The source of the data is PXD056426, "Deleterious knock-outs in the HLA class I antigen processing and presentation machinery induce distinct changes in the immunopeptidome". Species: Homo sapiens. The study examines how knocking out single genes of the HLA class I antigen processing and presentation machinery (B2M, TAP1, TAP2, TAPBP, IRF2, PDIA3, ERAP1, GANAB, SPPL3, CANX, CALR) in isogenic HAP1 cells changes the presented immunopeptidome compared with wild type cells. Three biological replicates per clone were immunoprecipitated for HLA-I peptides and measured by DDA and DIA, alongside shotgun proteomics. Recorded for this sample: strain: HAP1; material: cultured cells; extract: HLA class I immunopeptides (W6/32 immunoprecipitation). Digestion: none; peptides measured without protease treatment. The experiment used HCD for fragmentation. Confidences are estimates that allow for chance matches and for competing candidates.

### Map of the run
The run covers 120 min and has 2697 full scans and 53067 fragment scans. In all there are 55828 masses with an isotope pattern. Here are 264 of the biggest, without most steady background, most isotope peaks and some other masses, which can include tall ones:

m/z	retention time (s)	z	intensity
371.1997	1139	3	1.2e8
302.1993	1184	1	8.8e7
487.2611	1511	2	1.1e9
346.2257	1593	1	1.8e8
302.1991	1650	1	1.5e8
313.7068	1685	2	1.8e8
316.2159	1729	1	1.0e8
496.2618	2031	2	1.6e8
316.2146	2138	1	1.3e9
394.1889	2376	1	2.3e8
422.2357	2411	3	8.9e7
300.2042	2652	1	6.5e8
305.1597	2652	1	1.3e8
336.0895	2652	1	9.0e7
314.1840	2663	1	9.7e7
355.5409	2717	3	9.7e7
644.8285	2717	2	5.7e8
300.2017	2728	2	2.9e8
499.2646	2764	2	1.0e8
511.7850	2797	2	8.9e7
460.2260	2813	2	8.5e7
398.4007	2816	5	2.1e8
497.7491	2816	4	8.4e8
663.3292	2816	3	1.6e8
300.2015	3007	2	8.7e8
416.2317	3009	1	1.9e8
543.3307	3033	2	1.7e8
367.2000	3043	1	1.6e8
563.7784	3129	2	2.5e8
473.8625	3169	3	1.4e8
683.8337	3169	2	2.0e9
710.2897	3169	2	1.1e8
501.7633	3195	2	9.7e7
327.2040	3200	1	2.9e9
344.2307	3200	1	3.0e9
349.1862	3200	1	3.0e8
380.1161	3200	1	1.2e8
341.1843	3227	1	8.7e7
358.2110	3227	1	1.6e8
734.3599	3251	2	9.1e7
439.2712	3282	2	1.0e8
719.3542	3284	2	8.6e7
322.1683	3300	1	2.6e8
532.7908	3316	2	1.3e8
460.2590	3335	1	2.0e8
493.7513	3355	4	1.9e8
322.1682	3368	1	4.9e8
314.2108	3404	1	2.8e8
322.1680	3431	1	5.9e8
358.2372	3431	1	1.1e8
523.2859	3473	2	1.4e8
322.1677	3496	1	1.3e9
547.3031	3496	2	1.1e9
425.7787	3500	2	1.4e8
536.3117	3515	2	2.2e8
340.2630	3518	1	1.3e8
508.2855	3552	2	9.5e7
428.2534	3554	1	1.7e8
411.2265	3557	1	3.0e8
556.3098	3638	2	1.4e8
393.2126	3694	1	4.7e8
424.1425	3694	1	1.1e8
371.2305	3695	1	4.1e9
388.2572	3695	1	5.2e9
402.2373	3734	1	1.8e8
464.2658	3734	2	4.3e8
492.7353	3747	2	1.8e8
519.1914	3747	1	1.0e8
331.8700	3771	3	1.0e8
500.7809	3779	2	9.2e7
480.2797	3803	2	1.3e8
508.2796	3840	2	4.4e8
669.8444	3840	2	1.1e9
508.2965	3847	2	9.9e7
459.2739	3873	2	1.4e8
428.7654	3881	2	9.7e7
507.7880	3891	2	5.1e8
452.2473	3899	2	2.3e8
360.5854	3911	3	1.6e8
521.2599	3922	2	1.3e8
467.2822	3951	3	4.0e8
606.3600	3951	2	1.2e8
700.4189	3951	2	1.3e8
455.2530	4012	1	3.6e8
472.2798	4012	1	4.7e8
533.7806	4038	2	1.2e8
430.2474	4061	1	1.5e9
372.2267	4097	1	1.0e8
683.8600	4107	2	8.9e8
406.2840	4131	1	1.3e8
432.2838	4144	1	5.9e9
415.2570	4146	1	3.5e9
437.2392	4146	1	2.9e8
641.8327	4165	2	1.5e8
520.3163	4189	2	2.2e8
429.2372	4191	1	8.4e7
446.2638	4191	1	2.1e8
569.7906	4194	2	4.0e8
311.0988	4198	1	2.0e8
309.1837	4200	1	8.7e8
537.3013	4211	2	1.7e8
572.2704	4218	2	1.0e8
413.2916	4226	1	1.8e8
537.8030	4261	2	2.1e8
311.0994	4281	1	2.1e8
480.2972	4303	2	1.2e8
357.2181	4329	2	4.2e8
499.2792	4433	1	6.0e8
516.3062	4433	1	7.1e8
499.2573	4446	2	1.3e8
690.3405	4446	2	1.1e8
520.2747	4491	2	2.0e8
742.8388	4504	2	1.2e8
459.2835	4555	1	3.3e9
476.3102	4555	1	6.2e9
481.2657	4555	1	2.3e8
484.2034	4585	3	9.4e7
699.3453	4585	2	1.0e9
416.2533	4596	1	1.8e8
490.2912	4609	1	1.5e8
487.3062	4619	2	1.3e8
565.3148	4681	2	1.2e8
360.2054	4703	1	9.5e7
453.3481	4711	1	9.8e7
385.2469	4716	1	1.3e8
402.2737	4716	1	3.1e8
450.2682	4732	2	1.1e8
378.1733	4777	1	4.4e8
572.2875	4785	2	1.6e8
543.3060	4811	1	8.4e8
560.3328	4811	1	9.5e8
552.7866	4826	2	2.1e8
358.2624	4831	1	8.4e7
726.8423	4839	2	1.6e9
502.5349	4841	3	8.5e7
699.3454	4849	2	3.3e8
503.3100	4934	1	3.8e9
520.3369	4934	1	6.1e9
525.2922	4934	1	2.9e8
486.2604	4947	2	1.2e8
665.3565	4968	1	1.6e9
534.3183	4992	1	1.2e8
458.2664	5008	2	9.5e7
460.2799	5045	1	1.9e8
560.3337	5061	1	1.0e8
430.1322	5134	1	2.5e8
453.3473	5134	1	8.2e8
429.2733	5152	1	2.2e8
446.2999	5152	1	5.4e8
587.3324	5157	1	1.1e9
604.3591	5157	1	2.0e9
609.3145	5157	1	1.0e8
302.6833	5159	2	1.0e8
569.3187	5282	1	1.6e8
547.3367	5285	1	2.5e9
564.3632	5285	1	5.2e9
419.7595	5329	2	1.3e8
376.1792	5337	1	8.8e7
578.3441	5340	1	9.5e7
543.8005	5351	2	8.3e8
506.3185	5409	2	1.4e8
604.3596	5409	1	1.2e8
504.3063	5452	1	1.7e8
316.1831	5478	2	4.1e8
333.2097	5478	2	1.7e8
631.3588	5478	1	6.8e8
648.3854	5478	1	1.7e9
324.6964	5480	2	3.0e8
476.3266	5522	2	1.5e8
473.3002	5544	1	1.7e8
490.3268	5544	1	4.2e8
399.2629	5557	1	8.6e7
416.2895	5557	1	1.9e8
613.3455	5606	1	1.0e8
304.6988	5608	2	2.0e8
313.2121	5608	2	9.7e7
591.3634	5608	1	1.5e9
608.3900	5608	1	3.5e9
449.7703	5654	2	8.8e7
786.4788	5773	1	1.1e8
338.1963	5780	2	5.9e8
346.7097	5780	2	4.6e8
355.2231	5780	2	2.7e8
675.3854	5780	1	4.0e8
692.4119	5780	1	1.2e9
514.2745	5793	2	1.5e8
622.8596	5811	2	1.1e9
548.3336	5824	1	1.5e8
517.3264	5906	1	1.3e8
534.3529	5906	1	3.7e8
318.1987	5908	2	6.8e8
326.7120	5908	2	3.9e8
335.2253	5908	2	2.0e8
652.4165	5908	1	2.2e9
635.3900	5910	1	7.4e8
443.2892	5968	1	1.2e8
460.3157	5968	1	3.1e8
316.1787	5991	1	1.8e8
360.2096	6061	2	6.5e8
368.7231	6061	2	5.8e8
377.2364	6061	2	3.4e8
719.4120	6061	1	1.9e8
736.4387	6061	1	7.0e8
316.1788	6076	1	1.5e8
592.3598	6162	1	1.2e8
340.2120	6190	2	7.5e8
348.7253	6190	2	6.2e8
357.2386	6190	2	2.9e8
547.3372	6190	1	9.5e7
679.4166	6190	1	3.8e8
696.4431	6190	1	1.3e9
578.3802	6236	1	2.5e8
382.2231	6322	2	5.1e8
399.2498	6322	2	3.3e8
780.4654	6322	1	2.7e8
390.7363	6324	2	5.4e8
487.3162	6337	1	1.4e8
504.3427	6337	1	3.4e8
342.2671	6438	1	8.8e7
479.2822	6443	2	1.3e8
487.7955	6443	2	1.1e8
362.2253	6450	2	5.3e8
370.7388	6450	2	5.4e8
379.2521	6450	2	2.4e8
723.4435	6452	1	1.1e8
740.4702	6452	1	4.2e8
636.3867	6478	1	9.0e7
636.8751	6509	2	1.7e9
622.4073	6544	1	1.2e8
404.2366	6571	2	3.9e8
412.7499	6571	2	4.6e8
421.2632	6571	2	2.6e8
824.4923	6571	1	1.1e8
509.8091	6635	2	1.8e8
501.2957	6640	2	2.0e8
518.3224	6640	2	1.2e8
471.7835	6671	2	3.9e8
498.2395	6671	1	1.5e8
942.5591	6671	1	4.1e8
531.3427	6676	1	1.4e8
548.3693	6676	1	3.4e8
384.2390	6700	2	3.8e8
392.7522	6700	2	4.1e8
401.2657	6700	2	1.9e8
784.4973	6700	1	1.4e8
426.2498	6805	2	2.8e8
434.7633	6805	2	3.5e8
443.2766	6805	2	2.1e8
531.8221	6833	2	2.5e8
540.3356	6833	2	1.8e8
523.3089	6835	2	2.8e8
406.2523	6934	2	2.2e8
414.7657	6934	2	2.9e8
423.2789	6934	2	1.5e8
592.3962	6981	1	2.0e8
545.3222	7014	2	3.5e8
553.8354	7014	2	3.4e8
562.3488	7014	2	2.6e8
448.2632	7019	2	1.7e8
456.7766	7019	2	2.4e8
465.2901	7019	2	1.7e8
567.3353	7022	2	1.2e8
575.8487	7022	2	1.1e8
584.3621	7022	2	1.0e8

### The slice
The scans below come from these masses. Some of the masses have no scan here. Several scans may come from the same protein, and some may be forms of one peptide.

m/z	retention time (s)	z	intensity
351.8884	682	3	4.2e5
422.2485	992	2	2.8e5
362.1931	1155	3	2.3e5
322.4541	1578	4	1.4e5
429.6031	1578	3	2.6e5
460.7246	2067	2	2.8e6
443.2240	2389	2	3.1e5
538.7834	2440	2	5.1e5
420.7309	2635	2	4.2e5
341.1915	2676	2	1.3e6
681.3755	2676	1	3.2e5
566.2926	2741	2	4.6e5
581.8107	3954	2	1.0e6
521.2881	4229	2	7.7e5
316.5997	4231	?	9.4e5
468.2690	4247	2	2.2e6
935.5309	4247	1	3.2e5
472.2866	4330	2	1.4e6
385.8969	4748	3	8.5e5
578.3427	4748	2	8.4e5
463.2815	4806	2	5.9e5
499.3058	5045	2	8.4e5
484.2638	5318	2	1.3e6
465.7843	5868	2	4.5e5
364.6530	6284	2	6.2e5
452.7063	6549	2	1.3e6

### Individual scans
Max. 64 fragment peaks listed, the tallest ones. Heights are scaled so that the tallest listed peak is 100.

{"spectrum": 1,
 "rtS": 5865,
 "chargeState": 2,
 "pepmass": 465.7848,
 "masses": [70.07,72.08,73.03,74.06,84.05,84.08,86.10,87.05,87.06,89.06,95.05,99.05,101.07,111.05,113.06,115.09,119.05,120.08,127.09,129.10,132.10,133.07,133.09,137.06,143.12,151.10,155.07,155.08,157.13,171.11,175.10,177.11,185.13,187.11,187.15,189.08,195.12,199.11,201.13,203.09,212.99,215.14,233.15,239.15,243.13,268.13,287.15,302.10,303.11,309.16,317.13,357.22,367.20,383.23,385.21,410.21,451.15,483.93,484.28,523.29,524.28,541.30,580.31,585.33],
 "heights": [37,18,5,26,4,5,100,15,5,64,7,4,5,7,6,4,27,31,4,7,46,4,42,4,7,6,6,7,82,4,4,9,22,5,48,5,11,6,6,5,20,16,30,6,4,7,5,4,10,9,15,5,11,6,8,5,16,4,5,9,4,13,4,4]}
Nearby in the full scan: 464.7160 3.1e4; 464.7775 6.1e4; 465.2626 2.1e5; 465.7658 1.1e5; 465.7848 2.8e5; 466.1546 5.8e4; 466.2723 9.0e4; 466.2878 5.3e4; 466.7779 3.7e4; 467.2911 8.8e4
Best candidate: TLPATTLTL
Certainty: 90%
Protein: Immunoglobulin epsilon heavy chain (P0DOX4) (or a close relative)
Identified fragments: 132.10 is y1; 233.15 is y2; 215.14 is b2; 383.23 is b4; 484.28 is b5; 585.33 is b6; 74.06 is a1; 187.15 is a2; 70.07 is immonium P; 86.10 is immonium L/I

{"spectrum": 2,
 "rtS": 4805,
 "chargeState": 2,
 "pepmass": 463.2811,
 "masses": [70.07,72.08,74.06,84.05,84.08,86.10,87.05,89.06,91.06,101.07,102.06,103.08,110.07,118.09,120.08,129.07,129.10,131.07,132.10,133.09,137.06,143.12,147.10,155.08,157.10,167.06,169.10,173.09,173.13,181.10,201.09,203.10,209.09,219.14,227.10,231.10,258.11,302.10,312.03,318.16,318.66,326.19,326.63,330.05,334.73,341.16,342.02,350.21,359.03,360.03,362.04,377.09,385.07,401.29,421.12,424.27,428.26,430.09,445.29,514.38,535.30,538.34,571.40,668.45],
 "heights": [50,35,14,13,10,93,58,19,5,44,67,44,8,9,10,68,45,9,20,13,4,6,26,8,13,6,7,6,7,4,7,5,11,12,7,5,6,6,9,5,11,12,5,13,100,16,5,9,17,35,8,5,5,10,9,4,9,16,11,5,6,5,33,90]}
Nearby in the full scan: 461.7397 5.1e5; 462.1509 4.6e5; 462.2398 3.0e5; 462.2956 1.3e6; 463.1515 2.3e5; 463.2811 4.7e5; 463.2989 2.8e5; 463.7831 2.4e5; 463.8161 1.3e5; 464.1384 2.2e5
Best candidate: GAEPGLRLL
Certainty: 99%
Protein: Mitochondrial assembly of ribosomal large subunit protein 1 (MALSU1, Q96EH3)
Identified fragments: 132.10 is y1; 401.29 is y3; 514.38 is y4; 571.40 is y5; 668.45 is y6; 334.73 is y6++; 129.07 is b2; 258.11 is b3; 101.07 is a2; 155.08 is int(PG); 173.09 is int(AE-CO); 201.09 is int(AE); 209.09 is int(EP-H2O); 227.10 is int(EP); 424.27 is int(PGLR); 70.07 is immonium P; 84.05 is immonium E-H2O; 86.10 is immonium L/I; 102.06 is immonium E

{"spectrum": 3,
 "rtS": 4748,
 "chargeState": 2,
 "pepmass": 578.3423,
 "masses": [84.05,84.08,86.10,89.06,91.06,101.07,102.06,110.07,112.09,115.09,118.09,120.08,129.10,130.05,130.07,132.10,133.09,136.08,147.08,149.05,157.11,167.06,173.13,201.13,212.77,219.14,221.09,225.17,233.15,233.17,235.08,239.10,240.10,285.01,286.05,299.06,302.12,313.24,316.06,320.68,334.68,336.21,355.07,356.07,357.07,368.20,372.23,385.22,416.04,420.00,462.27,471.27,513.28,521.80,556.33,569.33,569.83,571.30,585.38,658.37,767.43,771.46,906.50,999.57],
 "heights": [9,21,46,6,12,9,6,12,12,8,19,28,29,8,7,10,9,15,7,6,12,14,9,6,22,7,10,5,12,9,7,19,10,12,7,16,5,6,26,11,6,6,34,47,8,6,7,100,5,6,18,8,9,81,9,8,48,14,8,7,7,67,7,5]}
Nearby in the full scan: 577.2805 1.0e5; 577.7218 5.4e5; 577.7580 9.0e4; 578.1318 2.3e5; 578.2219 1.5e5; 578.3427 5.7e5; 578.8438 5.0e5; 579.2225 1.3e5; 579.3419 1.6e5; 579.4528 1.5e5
Best candidate: RLDWPVRTL
Certainty: 99%
Protein: THO complex subunit 3 (THOC3, Q96J01)
Identified fragments: 132.10 is y1; 233.15 is y2; 585.38 is y5; 771.46 is y6; 999.57 is y8; 385.22 is b3; 571.30 is b4; 334.68 is b5++; 767.43 is b6; 462.27 is b7++; 372.23 is y3-NH3; 368.20 is b3-NH3; 906.50 is b7-NH3; 569.33 is p-H2O++; 569.83 is p-NH3++; 86.10 is immonium L/I; 112.09 is immonium R-NH3

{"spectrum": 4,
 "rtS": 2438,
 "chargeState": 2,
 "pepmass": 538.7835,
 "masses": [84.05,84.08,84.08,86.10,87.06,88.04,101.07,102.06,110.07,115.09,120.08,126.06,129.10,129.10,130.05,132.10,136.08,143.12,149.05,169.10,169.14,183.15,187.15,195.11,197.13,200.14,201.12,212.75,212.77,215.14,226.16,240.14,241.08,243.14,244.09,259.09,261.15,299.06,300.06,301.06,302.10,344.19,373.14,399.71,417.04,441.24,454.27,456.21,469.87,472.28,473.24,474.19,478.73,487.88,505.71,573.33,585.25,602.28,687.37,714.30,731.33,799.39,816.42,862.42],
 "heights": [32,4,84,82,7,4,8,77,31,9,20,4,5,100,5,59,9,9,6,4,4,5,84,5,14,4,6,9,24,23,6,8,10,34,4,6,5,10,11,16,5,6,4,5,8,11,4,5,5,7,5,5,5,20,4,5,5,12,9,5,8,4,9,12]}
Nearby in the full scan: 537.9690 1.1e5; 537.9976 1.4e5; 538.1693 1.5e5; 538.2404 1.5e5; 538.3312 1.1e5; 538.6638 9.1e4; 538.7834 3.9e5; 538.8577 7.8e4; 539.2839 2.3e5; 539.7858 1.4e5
Best candidate: TLKETNEEL
Certainty: 99%
Protein: Protein Hook homolog 1 (HOOK1, Q9UJC3)
Identified fragments: 132.10 is y1; 261.15 is y2; 862.42 is y7; 215.14 is b2; 472.28 is b4; 573.33 is b5; 687.37 is b6; 344.19 is b6++; 816.42 is b7; 243.14 is y2-H2O; 197.13 is b2-H2O; 454.27 is b4-H2O; 799.39 is b7-NH3; 399.71 is b7-H2O++; 187.15 is a2; 373.14 is int(NEE); 473.24 is int(KETN); 474.19 is int(ETNE); 84.05 is immonium E-H2O; 84.08 is immonium K-NH3; 86.10 is immonium L/I; 87.06 is immonium N; 102.06 is immonium E

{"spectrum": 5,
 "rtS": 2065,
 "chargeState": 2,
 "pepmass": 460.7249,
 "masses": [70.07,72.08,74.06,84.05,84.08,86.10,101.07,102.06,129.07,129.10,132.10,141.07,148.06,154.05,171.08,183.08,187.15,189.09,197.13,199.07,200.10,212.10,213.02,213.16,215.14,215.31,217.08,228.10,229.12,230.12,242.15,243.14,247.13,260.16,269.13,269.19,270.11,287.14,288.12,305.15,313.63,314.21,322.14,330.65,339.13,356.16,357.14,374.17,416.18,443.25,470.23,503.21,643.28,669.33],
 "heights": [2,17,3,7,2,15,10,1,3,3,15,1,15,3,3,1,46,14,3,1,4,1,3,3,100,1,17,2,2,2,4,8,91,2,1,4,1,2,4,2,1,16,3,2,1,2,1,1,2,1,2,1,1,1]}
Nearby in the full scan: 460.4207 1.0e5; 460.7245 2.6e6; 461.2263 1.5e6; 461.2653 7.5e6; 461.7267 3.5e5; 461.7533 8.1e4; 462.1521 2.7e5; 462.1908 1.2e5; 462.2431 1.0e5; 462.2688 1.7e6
Best candidate: SEAQSGTQL
Certainty: 99%
Protein: Cleavage and polyadenylation specificity factor subunit 1 (CPSF1, Q10570)
Identified fragments: 132.10 is y1; 260.16 is y2; 217.08 is b2; 288.12 is b3; 416.18 is b4; 503.21 is b5; 242.15 is y2-H2O; 243.14 is y2-NH3; 199.07 is b2-H2O; 270.11 is b3-H2O; 643.28 is b7-H2O; 189.09 is a2; 74.06 is immonium T; 84.05 is immonium E-H2O; 86.10 is immonium L/I; 101.07 is immonium Q; 102.06 is immonium E

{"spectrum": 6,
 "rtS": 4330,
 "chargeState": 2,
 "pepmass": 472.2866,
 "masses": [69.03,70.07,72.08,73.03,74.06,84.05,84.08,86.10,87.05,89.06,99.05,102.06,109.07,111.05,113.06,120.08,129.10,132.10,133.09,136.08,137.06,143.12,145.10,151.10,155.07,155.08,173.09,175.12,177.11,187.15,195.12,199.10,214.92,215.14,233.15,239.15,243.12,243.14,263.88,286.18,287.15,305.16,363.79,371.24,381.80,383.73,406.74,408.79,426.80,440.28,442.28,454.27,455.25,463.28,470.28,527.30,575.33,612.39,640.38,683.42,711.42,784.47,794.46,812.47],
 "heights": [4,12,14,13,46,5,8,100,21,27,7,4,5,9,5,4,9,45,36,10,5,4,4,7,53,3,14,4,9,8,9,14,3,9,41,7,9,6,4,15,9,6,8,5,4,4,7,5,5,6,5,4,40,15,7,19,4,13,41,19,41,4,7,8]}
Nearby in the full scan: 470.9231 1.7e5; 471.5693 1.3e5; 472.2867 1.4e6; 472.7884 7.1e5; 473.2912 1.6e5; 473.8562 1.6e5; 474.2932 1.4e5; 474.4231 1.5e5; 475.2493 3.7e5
Best candidate: RAIEGLATL
Certainty: 99%
Protein: Calpain-15 (CAPN15, O75808)
Identified fragments: 132.10 is y1; 233.15 is y2; 470.28 is b4; 527.30 is b5; 640.38 is b6; 711.42 is b7; 812.47 is b8; 406.74 is b8++; 215.14 is y2-H2O; 286.18 is y3-H2O; 794.46 is b8-H2O; 442.28 is a4; 612.39 is a6; 683.42 is a7; 784.47 is a8; 463.28 is p-H2O++; 74.06 is immonium T; 84.05 is immonium E-H2O; 86.10 is immonium L/I; 102.06 is immonium E

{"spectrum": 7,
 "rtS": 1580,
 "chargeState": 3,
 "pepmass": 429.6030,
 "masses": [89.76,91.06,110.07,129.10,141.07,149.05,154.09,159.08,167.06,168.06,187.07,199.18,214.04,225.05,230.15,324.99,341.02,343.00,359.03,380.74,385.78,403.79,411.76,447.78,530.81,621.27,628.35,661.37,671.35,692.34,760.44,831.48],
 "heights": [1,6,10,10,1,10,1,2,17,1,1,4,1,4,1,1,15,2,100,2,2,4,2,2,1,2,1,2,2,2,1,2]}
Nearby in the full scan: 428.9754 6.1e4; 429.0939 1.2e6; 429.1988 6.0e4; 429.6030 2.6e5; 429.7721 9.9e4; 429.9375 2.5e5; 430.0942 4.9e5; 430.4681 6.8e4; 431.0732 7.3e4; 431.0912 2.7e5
Best candidate: LITKAVAASKER
Certainty: 90%
Protein: Histone H1.2 (H1-2, P16403) (or a close relative)
Identified fragments: 661.37 is y6; 760.44 is y7; 831.48 is y8; 530.81 is y10++; 199.18 is a2

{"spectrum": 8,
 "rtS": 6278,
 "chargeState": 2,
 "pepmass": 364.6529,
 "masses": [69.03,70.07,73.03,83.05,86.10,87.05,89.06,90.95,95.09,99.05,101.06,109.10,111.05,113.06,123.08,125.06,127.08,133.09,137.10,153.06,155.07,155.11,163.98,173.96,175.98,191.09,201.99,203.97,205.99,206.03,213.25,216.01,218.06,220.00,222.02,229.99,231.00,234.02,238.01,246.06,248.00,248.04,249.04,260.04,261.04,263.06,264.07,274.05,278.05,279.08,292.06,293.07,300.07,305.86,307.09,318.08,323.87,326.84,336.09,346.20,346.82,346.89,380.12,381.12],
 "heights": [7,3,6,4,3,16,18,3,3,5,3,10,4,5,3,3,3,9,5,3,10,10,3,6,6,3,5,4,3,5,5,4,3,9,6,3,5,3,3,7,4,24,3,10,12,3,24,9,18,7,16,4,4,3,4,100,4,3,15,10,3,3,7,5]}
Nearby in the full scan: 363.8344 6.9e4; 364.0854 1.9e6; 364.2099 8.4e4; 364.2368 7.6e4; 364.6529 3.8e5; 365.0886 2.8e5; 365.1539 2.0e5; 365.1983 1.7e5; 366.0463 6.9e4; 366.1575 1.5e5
Best candidate: no confident match

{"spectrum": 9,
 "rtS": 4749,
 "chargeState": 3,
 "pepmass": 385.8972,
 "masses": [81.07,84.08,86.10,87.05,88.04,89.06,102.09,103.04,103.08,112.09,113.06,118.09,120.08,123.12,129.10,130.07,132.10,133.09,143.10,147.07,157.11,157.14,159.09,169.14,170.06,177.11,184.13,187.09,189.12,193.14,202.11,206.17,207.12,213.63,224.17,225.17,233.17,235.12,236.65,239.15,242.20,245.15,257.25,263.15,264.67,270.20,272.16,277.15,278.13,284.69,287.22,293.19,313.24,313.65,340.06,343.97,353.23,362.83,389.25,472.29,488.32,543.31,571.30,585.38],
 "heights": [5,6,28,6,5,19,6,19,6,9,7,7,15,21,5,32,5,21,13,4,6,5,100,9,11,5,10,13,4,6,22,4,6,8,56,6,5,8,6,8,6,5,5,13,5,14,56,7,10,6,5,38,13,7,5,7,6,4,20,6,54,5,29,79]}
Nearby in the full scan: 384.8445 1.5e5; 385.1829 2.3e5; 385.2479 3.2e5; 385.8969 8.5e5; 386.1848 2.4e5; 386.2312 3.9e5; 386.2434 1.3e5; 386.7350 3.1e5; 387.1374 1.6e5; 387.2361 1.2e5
Same neutral mass as scan 3, in a different charge state and at about the same time. Recurring here: scan 3's b4, y1 and y5.
Best candidate: RLDWPVRTL
Certainty: 98%
Protein: THO complex subunit 3 (THOC3, Q96J01)
Identified fragments: 132.10 is y1; 389.25 is y3; 488.32 is y4; 585.38 is y5; 293.19 is y5++; 270.20 is b2; 571.30 is b4; 277.15 is b4-H2O++; 242.20 is a2; 543.31 is a4; 353.23 is int(PVR); 86.10 is immonium L/I; 88.04 is immonium D; 112.09 is immonium R-NH3; 159.09 is immonium W

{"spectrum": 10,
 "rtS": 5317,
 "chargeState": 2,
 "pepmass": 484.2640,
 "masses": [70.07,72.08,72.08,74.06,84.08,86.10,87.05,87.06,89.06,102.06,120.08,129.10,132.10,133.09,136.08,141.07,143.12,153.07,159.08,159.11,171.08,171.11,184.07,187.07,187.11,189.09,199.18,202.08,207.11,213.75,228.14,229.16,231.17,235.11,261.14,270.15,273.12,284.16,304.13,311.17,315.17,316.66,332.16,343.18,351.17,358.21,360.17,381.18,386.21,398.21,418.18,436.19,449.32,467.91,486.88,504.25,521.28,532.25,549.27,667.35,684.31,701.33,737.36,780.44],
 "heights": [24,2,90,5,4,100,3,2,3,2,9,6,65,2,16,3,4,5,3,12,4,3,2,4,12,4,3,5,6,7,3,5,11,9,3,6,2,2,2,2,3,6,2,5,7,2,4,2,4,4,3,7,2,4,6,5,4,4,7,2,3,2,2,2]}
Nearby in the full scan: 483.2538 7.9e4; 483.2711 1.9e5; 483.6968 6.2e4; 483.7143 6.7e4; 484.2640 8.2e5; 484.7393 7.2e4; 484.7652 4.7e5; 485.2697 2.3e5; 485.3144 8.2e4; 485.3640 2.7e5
Best candidate: YASNITSVL
Certainty: 99%
Protein: Acetyl-CoA carboxylase 1 (ACACA, Q13085) (or a close relative)
Identified fragments: 132.10 is y1; 231.17 is y2; 235.11 is b2; 436.19 is b4; 549.27 is b5; 737.36 is b7; 304.13 is b3-H2O; 418.18 is b4-H2O; 532.25 is b5-NH3; 207.11 is a2; 521.28 is a5; 141.07 is int(AS-H2O); 159.08 is int(AS); 159.11 is int(SV-CO); 171.08 is int(TS-H2O); 184.07 is int(SN-H2O); 187.11 is int(SV); 189.09 is int(TS); 202.08 is int(SN); 228.14 is int(NI); 273.12 is int(ASN); 315.17 is int(SNI); 386.21 is int(ASNI); 72.08 is immonium V; 74.06 is immonium T; 86.10 is immonium L/I; 87.06 is immonium N; 136.08 is immonium Y

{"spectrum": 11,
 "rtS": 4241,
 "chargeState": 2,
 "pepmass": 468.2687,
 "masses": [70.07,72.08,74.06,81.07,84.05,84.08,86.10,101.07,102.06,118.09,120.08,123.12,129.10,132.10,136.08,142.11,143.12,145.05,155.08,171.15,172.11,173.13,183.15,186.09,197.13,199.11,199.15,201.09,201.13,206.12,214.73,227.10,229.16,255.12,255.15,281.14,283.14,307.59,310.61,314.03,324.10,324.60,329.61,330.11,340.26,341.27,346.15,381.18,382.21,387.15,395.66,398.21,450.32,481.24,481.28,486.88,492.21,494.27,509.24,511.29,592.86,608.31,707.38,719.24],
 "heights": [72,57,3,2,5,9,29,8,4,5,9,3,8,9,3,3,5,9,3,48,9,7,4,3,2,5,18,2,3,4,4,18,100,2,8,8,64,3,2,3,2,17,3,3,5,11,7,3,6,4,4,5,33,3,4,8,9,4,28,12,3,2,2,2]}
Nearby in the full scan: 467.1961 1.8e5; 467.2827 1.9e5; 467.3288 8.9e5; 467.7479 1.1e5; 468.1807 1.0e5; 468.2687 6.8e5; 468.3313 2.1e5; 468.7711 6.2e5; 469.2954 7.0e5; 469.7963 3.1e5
Best candidate: VVPEPGQPL
Certainty: 98%
Protein: Cleavage and polyadenylation specificity factor subunit 1 (CPSF1, Q10570)
Identified fragments: 132.10 is y1; 229.16 is y2; 511.29 is y5; 199.15 is b2; 707.38 is b7; 494.27 is y5-NH3; 171.15 is a2; 155.08 is int(PG); 186.09 is int(GQ); 197.13 is int(VP); 199.11 is int(PE-CO); 227.10 is int(PE); 283.14 is int(PGQ); 381.18 is int(PEPG); 509.24 is int(PEPGQ); 70.07 is immonium P; 72.08 is immonium V; 84.05 is immonium E-H2O; 86.10 is immonium L/I; 101.07 is immonium Q; 102.06 is immonium E

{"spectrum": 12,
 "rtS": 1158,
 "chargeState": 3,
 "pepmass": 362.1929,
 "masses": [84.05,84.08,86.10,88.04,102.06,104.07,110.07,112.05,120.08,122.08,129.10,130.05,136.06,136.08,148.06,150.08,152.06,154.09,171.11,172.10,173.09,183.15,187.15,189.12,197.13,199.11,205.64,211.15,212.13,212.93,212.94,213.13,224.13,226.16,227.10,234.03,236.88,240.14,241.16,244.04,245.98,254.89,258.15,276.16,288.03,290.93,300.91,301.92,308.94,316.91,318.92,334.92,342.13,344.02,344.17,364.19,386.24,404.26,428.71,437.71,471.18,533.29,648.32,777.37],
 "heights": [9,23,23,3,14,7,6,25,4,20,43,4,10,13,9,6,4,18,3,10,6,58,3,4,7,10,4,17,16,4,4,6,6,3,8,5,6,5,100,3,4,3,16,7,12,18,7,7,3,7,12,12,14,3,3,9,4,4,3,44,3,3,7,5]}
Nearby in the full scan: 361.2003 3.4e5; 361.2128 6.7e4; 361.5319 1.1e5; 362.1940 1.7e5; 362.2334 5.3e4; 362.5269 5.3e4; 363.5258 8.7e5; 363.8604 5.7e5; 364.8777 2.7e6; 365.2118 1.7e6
Best candidate: PIPEDEKKE
Certainty: 99%
Protein: SWI/SNF-related matrix-associated actin-dependent regulator of chromatin subfamily E member 1 (SMARCE1, Q969G3)
Identified fragments: 148.06 is y1; 276.16 is y2; 404.26 is y3; 533.29 is y4; 648.32 is y5; 777.37 is y6; 437.71 is y7++; 211.15 is b2; 130.05 is y1-H2O; 258.15 is y2-H2O; 386.24 is y3-H2O; 428.71 is y7-H2O++; 183.15 is a2; 342.13 is int(PED); 471.18 is int(PEDE); 84.05 is immonium E-H2O; 84.08 is immonium K-NH3; 86.10 is immonium L/I; 88.04 is immonium D; 102.06 is immonium E

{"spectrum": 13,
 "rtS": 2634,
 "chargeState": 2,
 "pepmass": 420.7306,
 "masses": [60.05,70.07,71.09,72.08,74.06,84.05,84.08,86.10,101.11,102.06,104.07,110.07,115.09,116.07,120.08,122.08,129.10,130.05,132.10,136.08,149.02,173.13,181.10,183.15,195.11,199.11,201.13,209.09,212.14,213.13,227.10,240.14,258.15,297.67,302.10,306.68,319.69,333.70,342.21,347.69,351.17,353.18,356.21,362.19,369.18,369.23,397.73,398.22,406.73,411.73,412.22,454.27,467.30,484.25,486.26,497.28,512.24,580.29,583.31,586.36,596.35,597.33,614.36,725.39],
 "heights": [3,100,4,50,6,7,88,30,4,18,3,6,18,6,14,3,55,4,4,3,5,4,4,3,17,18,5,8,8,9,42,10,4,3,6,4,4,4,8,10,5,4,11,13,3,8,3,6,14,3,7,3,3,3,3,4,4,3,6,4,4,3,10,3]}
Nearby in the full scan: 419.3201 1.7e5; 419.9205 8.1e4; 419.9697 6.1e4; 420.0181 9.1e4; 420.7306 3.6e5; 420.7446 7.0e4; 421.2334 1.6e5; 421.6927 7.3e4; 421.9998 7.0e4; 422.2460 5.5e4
Best candidate: unknown

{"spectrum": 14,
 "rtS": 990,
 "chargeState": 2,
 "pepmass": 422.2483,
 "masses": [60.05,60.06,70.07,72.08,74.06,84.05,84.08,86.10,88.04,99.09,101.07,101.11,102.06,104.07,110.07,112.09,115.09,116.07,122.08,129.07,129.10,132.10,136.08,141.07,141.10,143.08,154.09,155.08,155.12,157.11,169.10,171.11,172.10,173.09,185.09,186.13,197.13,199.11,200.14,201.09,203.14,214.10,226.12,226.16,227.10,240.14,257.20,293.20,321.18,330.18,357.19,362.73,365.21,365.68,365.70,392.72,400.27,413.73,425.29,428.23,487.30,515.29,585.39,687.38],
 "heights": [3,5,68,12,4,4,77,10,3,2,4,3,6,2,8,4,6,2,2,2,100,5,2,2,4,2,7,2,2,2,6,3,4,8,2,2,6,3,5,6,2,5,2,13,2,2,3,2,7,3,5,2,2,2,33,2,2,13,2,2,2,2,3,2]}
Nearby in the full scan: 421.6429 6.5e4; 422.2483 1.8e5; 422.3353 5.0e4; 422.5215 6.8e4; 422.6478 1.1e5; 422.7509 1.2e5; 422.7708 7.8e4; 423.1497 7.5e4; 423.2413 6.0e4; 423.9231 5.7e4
Best candidate: RAEAGRAL
Certainty: 85%
Also possible: anything else - 15%
Protein: Ubiquitin-conjugating enzyme E2 S (UBE2S, Q16763)
Identified fragments: 132.10 is y1; 203.14 is y2; 487.30 is y5; 687.38 is y7; 357.19 is b3; 428.23 is b4; 321.18 is b6++; 413.73 is p-NH3++; 84.05 is immonium E-H2O; 86.10 is immonium L/I; 102.06 is immonium E; 112.09 is immonium R-NH3

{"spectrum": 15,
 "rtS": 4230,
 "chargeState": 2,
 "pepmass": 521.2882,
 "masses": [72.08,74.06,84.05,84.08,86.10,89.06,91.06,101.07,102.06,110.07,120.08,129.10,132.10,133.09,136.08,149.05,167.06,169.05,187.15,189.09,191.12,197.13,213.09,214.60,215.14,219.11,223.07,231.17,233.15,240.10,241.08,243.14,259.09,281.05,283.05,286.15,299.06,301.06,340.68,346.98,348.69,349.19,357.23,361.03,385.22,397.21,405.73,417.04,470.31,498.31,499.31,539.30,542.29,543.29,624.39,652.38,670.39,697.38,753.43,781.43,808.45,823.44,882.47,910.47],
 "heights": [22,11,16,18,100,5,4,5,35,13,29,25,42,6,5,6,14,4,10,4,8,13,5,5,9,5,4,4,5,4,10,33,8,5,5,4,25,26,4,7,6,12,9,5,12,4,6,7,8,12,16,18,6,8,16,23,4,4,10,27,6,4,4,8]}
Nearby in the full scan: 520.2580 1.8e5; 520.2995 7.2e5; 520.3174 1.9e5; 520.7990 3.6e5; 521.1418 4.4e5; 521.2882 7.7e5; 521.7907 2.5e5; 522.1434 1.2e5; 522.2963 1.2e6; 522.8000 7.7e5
Best candidate: REVPGIEEL
Certainty: 99%
Protein: Nck-associated protein 5-like (NCKAP5L, Q9HCH0)
Identified fragments: 132.10 is y1; 286.15 is b2; 385.22 is b3; 539.30 is b5; 652.38 is b6; 781.43 is b7; 910.47 is b8; 243.14 is y2-H2O; 542.29 is y5-H2O; 357.23 is a3; 624.39 is a6; 753.43 is a7; 882.47 is a8; 397.21 is int(PGIE); 72.08 is immonium V; 84.05 is immonium E-H2O; 86.10 is immonium L/I; 102.06 is immonium E

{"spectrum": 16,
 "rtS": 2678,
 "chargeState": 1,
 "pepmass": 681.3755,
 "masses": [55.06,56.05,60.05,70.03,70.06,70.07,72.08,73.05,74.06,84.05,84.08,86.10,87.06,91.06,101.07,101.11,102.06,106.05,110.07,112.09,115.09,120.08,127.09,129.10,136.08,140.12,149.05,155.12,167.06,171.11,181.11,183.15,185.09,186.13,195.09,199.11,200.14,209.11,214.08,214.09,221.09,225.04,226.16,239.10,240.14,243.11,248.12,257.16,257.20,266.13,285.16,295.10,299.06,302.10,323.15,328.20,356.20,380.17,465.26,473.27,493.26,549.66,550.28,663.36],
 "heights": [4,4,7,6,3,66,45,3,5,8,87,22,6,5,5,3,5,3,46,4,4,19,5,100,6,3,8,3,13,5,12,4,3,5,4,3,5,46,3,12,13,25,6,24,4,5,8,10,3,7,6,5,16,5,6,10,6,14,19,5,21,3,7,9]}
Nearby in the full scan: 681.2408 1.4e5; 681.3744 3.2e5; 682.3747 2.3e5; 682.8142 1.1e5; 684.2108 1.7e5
Best candidate: HAGGGIGL
Certainty: 99%
Protein: Aspartate--tRNA ligase, cytoplasmic (DARS1, P14868)
Identified fragments: 473.27 is y6; 209.11 is b2; 266.13 is b3; 323.15 is b4; 380.17 is b5; 493.26 is b6; 550.28 is b7; 171.11 is y2-H2O; 181.11 is a2; 465.26 is a6; 663.36 is p-H2O; 243.11 is int(AGGG); 285.16 is int(GGGI); 86.10 is immonium L/I; 110.07 is immonium H

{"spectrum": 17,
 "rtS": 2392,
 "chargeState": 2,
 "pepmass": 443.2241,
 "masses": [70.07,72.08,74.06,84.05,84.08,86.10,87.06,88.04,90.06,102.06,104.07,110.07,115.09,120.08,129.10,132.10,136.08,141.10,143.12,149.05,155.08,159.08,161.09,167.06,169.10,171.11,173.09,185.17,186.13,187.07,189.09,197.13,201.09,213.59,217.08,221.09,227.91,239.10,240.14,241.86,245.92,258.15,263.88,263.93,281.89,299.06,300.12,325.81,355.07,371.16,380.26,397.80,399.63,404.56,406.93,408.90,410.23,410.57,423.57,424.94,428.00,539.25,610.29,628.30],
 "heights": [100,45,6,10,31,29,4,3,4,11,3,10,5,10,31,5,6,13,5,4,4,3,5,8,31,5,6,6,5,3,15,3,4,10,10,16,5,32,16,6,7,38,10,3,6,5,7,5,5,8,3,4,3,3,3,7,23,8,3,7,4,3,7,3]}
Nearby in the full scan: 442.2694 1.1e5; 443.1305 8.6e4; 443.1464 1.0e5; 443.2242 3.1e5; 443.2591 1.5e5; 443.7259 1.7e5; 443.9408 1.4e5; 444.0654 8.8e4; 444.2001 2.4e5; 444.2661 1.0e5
Best candidate: SETAPAAPAA
Certainty: 90%
Protein: Histone H1.2 (H1-2, P16403) (or a close relative)
Identified fragments: 90.06 is y1; 161.09 is y2; 258.15 is y3; 217.08 is b2; 628.30 is b7; 240.14 is y3-H2O; 300.12 is b3-H2O; 371.16 is b4-H2O; 539.25 is b6-H2O; 610.29 is b7-H2O; 189.09 is a2; 70.07 is immonium P; 74.06 is immonium T; 84.05 is immonium E-H2O; 102.06 is immonium E

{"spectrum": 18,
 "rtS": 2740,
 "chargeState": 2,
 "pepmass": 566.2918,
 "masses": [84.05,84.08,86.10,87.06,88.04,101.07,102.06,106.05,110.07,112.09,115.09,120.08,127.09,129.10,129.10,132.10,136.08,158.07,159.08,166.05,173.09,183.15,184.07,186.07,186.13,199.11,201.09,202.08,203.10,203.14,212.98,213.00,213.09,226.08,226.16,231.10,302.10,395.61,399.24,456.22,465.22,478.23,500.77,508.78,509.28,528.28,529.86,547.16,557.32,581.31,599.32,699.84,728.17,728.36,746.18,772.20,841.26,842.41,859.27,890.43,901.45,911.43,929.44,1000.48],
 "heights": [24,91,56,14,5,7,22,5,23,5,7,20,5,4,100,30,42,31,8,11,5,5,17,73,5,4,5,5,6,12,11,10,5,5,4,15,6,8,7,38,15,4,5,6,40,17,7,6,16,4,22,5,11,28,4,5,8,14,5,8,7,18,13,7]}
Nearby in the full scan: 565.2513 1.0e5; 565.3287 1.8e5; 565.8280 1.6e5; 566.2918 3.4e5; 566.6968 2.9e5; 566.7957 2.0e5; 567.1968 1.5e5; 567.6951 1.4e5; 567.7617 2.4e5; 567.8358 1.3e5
Best candidate: RELEAENSAL
Certainty: 99%
Protein: Nck-associated protein 5-like (NCKAP5L, Q9HCH0)
Identified fragments: 132.10 is y1; 203.14 is y2; 399.24 is b3; 528.28 is b4; 599.32 is b5; 728.36 is b6; 842.41 is b7; 929.44 is b8; 465.22 is b8++; 1000.48 is b9; 581.31 is b5-H2O; 911.43 is b8-H2O; 456.22 is b8-H2O++; 901.45 is a8; 84.05 is immonium E-H2O; 86.10 is immonium L/I; 87.06 is immonium N; 102.06 is immonium E; 112.09 is immonium R-NH3

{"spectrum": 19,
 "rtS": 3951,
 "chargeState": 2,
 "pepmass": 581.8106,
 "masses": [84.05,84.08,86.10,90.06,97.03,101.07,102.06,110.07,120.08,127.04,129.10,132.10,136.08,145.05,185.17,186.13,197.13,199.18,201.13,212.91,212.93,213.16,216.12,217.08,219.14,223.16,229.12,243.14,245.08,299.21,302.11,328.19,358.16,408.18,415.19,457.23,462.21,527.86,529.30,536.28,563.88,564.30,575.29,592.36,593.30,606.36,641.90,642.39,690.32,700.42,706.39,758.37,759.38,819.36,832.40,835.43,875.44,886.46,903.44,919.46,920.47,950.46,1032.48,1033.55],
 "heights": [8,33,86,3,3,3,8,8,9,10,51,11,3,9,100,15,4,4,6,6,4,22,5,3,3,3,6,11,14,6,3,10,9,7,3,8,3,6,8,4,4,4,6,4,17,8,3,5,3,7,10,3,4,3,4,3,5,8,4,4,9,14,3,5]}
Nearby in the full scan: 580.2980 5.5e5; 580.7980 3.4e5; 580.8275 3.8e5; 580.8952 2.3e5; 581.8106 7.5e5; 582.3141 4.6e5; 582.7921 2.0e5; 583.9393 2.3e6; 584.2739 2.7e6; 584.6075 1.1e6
Best candidate: VIDEIGKM(ox)EL
Certainty: 98%
Protein: Cancer-related nucleoside-triphosphatase (NTPCR, Q9BSD7)
Identified fragments: 132.10 is y1; 408.18 is y3; 536.28 is y4; 593.30 is y5; 706.39 is y6; 835.43 is y7; 950.46 is y8; 213.16 is b2; 328.19 is b3; 457.23 is b4; 243.14 is y2-H2O; 529.30 is y5-CH4SO; 575.29 is y5-H2O; 642.39 is y6-CH4SO; 886.46 is y8-CH4SO; 185.17 is a2; 186.13 is int(GK); 201.13 is int(ID-CO); 217.08 is int(DE-CO); 229.12 is int(ID); 245.08 is int(DE); 299.21 is int(IGK); 358.16 is int(IDE); 415.19 is int(DEIG); 462.21 is int(GKM(ox)E); 84.05 is immonium E-H2O; 84.08 is immonium K-NH3; 86.10 is immonium L/I; 102.06 is immonium E

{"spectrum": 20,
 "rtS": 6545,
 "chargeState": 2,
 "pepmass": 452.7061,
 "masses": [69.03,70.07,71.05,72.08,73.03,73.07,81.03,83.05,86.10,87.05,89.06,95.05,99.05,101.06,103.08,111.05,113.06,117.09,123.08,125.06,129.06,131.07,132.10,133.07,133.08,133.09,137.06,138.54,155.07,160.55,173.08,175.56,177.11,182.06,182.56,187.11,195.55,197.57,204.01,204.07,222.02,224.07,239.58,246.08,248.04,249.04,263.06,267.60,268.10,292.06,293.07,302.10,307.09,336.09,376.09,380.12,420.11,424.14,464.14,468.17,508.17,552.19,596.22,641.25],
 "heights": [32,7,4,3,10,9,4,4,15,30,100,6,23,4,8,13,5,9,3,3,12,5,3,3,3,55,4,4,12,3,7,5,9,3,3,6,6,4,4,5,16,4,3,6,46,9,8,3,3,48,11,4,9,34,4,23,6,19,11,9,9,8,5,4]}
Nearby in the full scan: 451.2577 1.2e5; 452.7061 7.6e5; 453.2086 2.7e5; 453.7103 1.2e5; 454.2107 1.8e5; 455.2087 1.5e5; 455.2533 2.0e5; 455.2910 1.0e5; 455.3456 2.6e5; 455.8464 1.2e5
Best candidate: unknown

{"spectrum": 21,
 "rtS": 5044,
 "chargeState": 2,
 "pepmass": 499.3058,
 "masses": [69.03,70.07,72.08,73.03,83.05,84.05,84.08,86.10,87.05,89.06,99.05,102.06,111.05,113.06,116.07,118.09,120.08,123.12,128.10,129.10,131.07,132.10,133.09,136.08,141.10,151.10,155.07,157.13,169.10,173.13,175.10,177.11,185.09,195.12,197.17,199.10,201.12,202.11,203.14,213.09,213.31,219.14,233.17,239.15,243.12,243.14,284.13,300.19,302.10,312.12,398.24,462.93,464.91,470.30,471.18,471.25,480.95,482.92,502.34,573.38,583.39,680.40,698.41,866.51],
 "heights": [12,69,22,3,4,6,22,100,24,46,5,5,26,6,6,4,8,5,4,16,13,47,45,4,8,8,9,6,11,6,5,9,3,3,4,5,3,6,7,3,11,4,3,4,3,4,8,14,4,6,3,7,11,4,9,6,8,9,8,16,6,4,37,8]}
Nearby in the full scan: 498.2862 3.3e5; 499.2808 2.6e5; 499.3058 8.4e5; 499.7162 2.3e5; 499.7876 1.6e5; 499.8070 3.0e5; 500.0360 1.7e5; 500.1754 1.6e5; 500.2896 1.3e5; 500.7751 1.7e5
Best candidate: KVLELDPAL
Certainty: 99%
Protein: AH receptor-interacting protein (AIP, O00170)
Identified fragments: 132.10 is y1; 203.14 is y2; 300.19 is y3; 470.30 is b4; 583.39 is b5; 698.41 is b6; 398.24 is b7++; 866.51 is b8; 680.40 is b6-H2O; 141.10 is int(PA-CO); 169.10 is int(PA); 185.09 is int(DP-CO); 213.09 is int(DP); 243.14 is int(LE); 284.13 is int(DPA); 471.25 is int(LELD); 70.07 is immonium P; 72.08 is immonium V; 84.05 is immonium E-H2O; 84.08 is immonium K-NH3; 86.10 is immonium L/I; 102.06 is immonium E

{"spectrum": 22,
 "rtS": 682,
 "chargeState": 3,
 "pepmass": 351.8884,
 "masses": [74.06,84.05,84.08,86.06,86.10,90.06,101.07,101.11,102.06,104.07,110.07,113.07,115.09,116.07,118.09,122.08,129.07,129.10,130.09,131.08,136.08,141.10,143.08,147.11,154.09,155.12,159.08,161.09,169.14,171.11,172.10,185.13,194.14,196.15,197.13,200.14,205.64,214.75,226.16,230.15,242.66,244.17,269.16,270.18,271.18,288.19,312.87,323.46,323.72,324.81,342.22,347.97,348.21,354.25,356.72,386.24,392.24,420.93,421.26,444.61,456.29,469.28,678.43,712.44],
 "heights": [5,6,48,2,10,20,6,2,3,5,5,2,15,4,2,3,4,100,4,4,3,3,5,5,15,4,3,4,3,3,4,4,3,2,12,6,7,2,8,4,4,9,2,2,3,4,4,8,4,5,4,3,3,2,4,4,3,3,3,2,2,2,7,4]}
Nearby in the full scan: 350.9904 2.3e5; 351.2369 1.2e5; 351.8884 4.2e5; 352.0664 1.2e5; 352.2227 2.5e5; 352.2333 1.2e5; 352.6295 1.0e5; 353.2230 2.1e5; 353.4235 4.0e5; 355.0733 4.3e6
Best candidate: AAKAPTKAAPK
Certainty: 99%
Protein: Large ribosomal subunit protein eL24 (RPL24, P83731)
Identified fragments: 147.11 is y1; 74.06 is y1++; 244.17 is y2; 386.24 is y4; 712.44 is y7; 356.72 is y7++; 392.24 is y8++; 456.29 is y9++; 143.08 is b2; 271.18 is b3; 342.22 is b4; 129.10 is y1-H2O; 130.09 is y1-NH3; 226.16 is y2-H2O; 348.21 is y7-NH3++; 421.26 is b5-H2O; 115.09 is a2; 84.08 is immonium K-NH3; 101.11 is immonium K

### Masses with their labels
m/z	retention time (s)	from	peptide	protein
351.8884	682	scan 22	AAKAPTKAAPK	RPL24
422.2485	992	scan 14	RAEAGRAL	UBE2S
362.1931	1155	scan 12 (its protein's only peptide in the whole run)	PIPEDEKKE	SMARCE1 (rests on one peptide)
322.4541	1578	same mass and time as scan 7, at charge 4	LITKAVAASKER	H1-2 (or a close relative)
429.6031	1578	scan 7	LITKAVAASKER	H1-2 (or a close relative)
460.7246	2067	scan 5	SEAQSGTQL	CPSF1
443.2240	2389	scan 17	SETAPAAPAA	H1-2 (or a close relative)
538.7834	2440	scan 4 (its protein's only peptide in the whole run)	TLKETNEEL	HOOK1 (rests on one peptide)
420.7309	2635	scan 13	not assigned	-
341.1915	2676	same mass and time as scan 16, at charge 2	HAGGGIGL	DARS1
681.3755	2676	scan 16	HAGGGIGL	DARS1
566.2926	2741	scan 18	RELEAENSAL	NCKAP5L
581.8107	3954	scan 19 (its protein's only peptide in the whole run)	VIDEIGKM(ox)EL	NTPCR (rests on one peptide)
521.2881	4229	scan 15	REVPGIEEL	NCKAP5L
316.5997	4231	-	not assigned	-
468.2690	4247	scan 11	VVPEPGQPL	CPSF1
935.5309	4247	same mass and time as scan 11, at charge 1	VVPEPGQPL	CPSF1
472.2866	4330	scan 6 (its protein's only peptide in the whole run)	RAIEGLATL	CAPN15 (rests on one peptide)
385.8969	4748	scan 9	RLDWPVRTL	THOC3
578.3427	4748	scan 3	RLDWPVRTL	THOC3
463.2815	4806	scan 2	GAEPGLRLL	MALSU1
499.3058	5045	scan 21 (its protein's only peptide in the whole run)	KVLELDPAL	AIP (rests on one peptide)
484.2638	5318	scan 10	YASNITSVL	ACACA (or a close relative)
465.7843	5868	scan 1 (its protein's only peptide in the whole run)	TLPATTLTL	Immunoglobulin epsilon heavy chain (P0DOX4) (or a close relative) (rests on one peptide)
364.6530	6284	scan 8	not assigned	-
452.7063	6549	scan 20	not assigned	-

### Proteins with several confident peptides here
- Scans 5 and 11: 2 peptides of Cleavage and polyadenylation specificity factor subunit 1 (CPSF1, Q10570). These scans cover residues 450-458 and 1147-1155 of its 1443 residues.
- Scans 7 and 17: 2 peptides of Histone H1.2 (H1-2, P16403). These scans cover residues 2-11 and 43-54 of its 213 residues. Each could also come from a close relative.
- Scans 15 and 18: 2 peptides of Nck-associated protein 5-like (NCKAP5L, Q9HCH0). These scans cover residues 38-47 and 1178-1186 of its 1334 residues.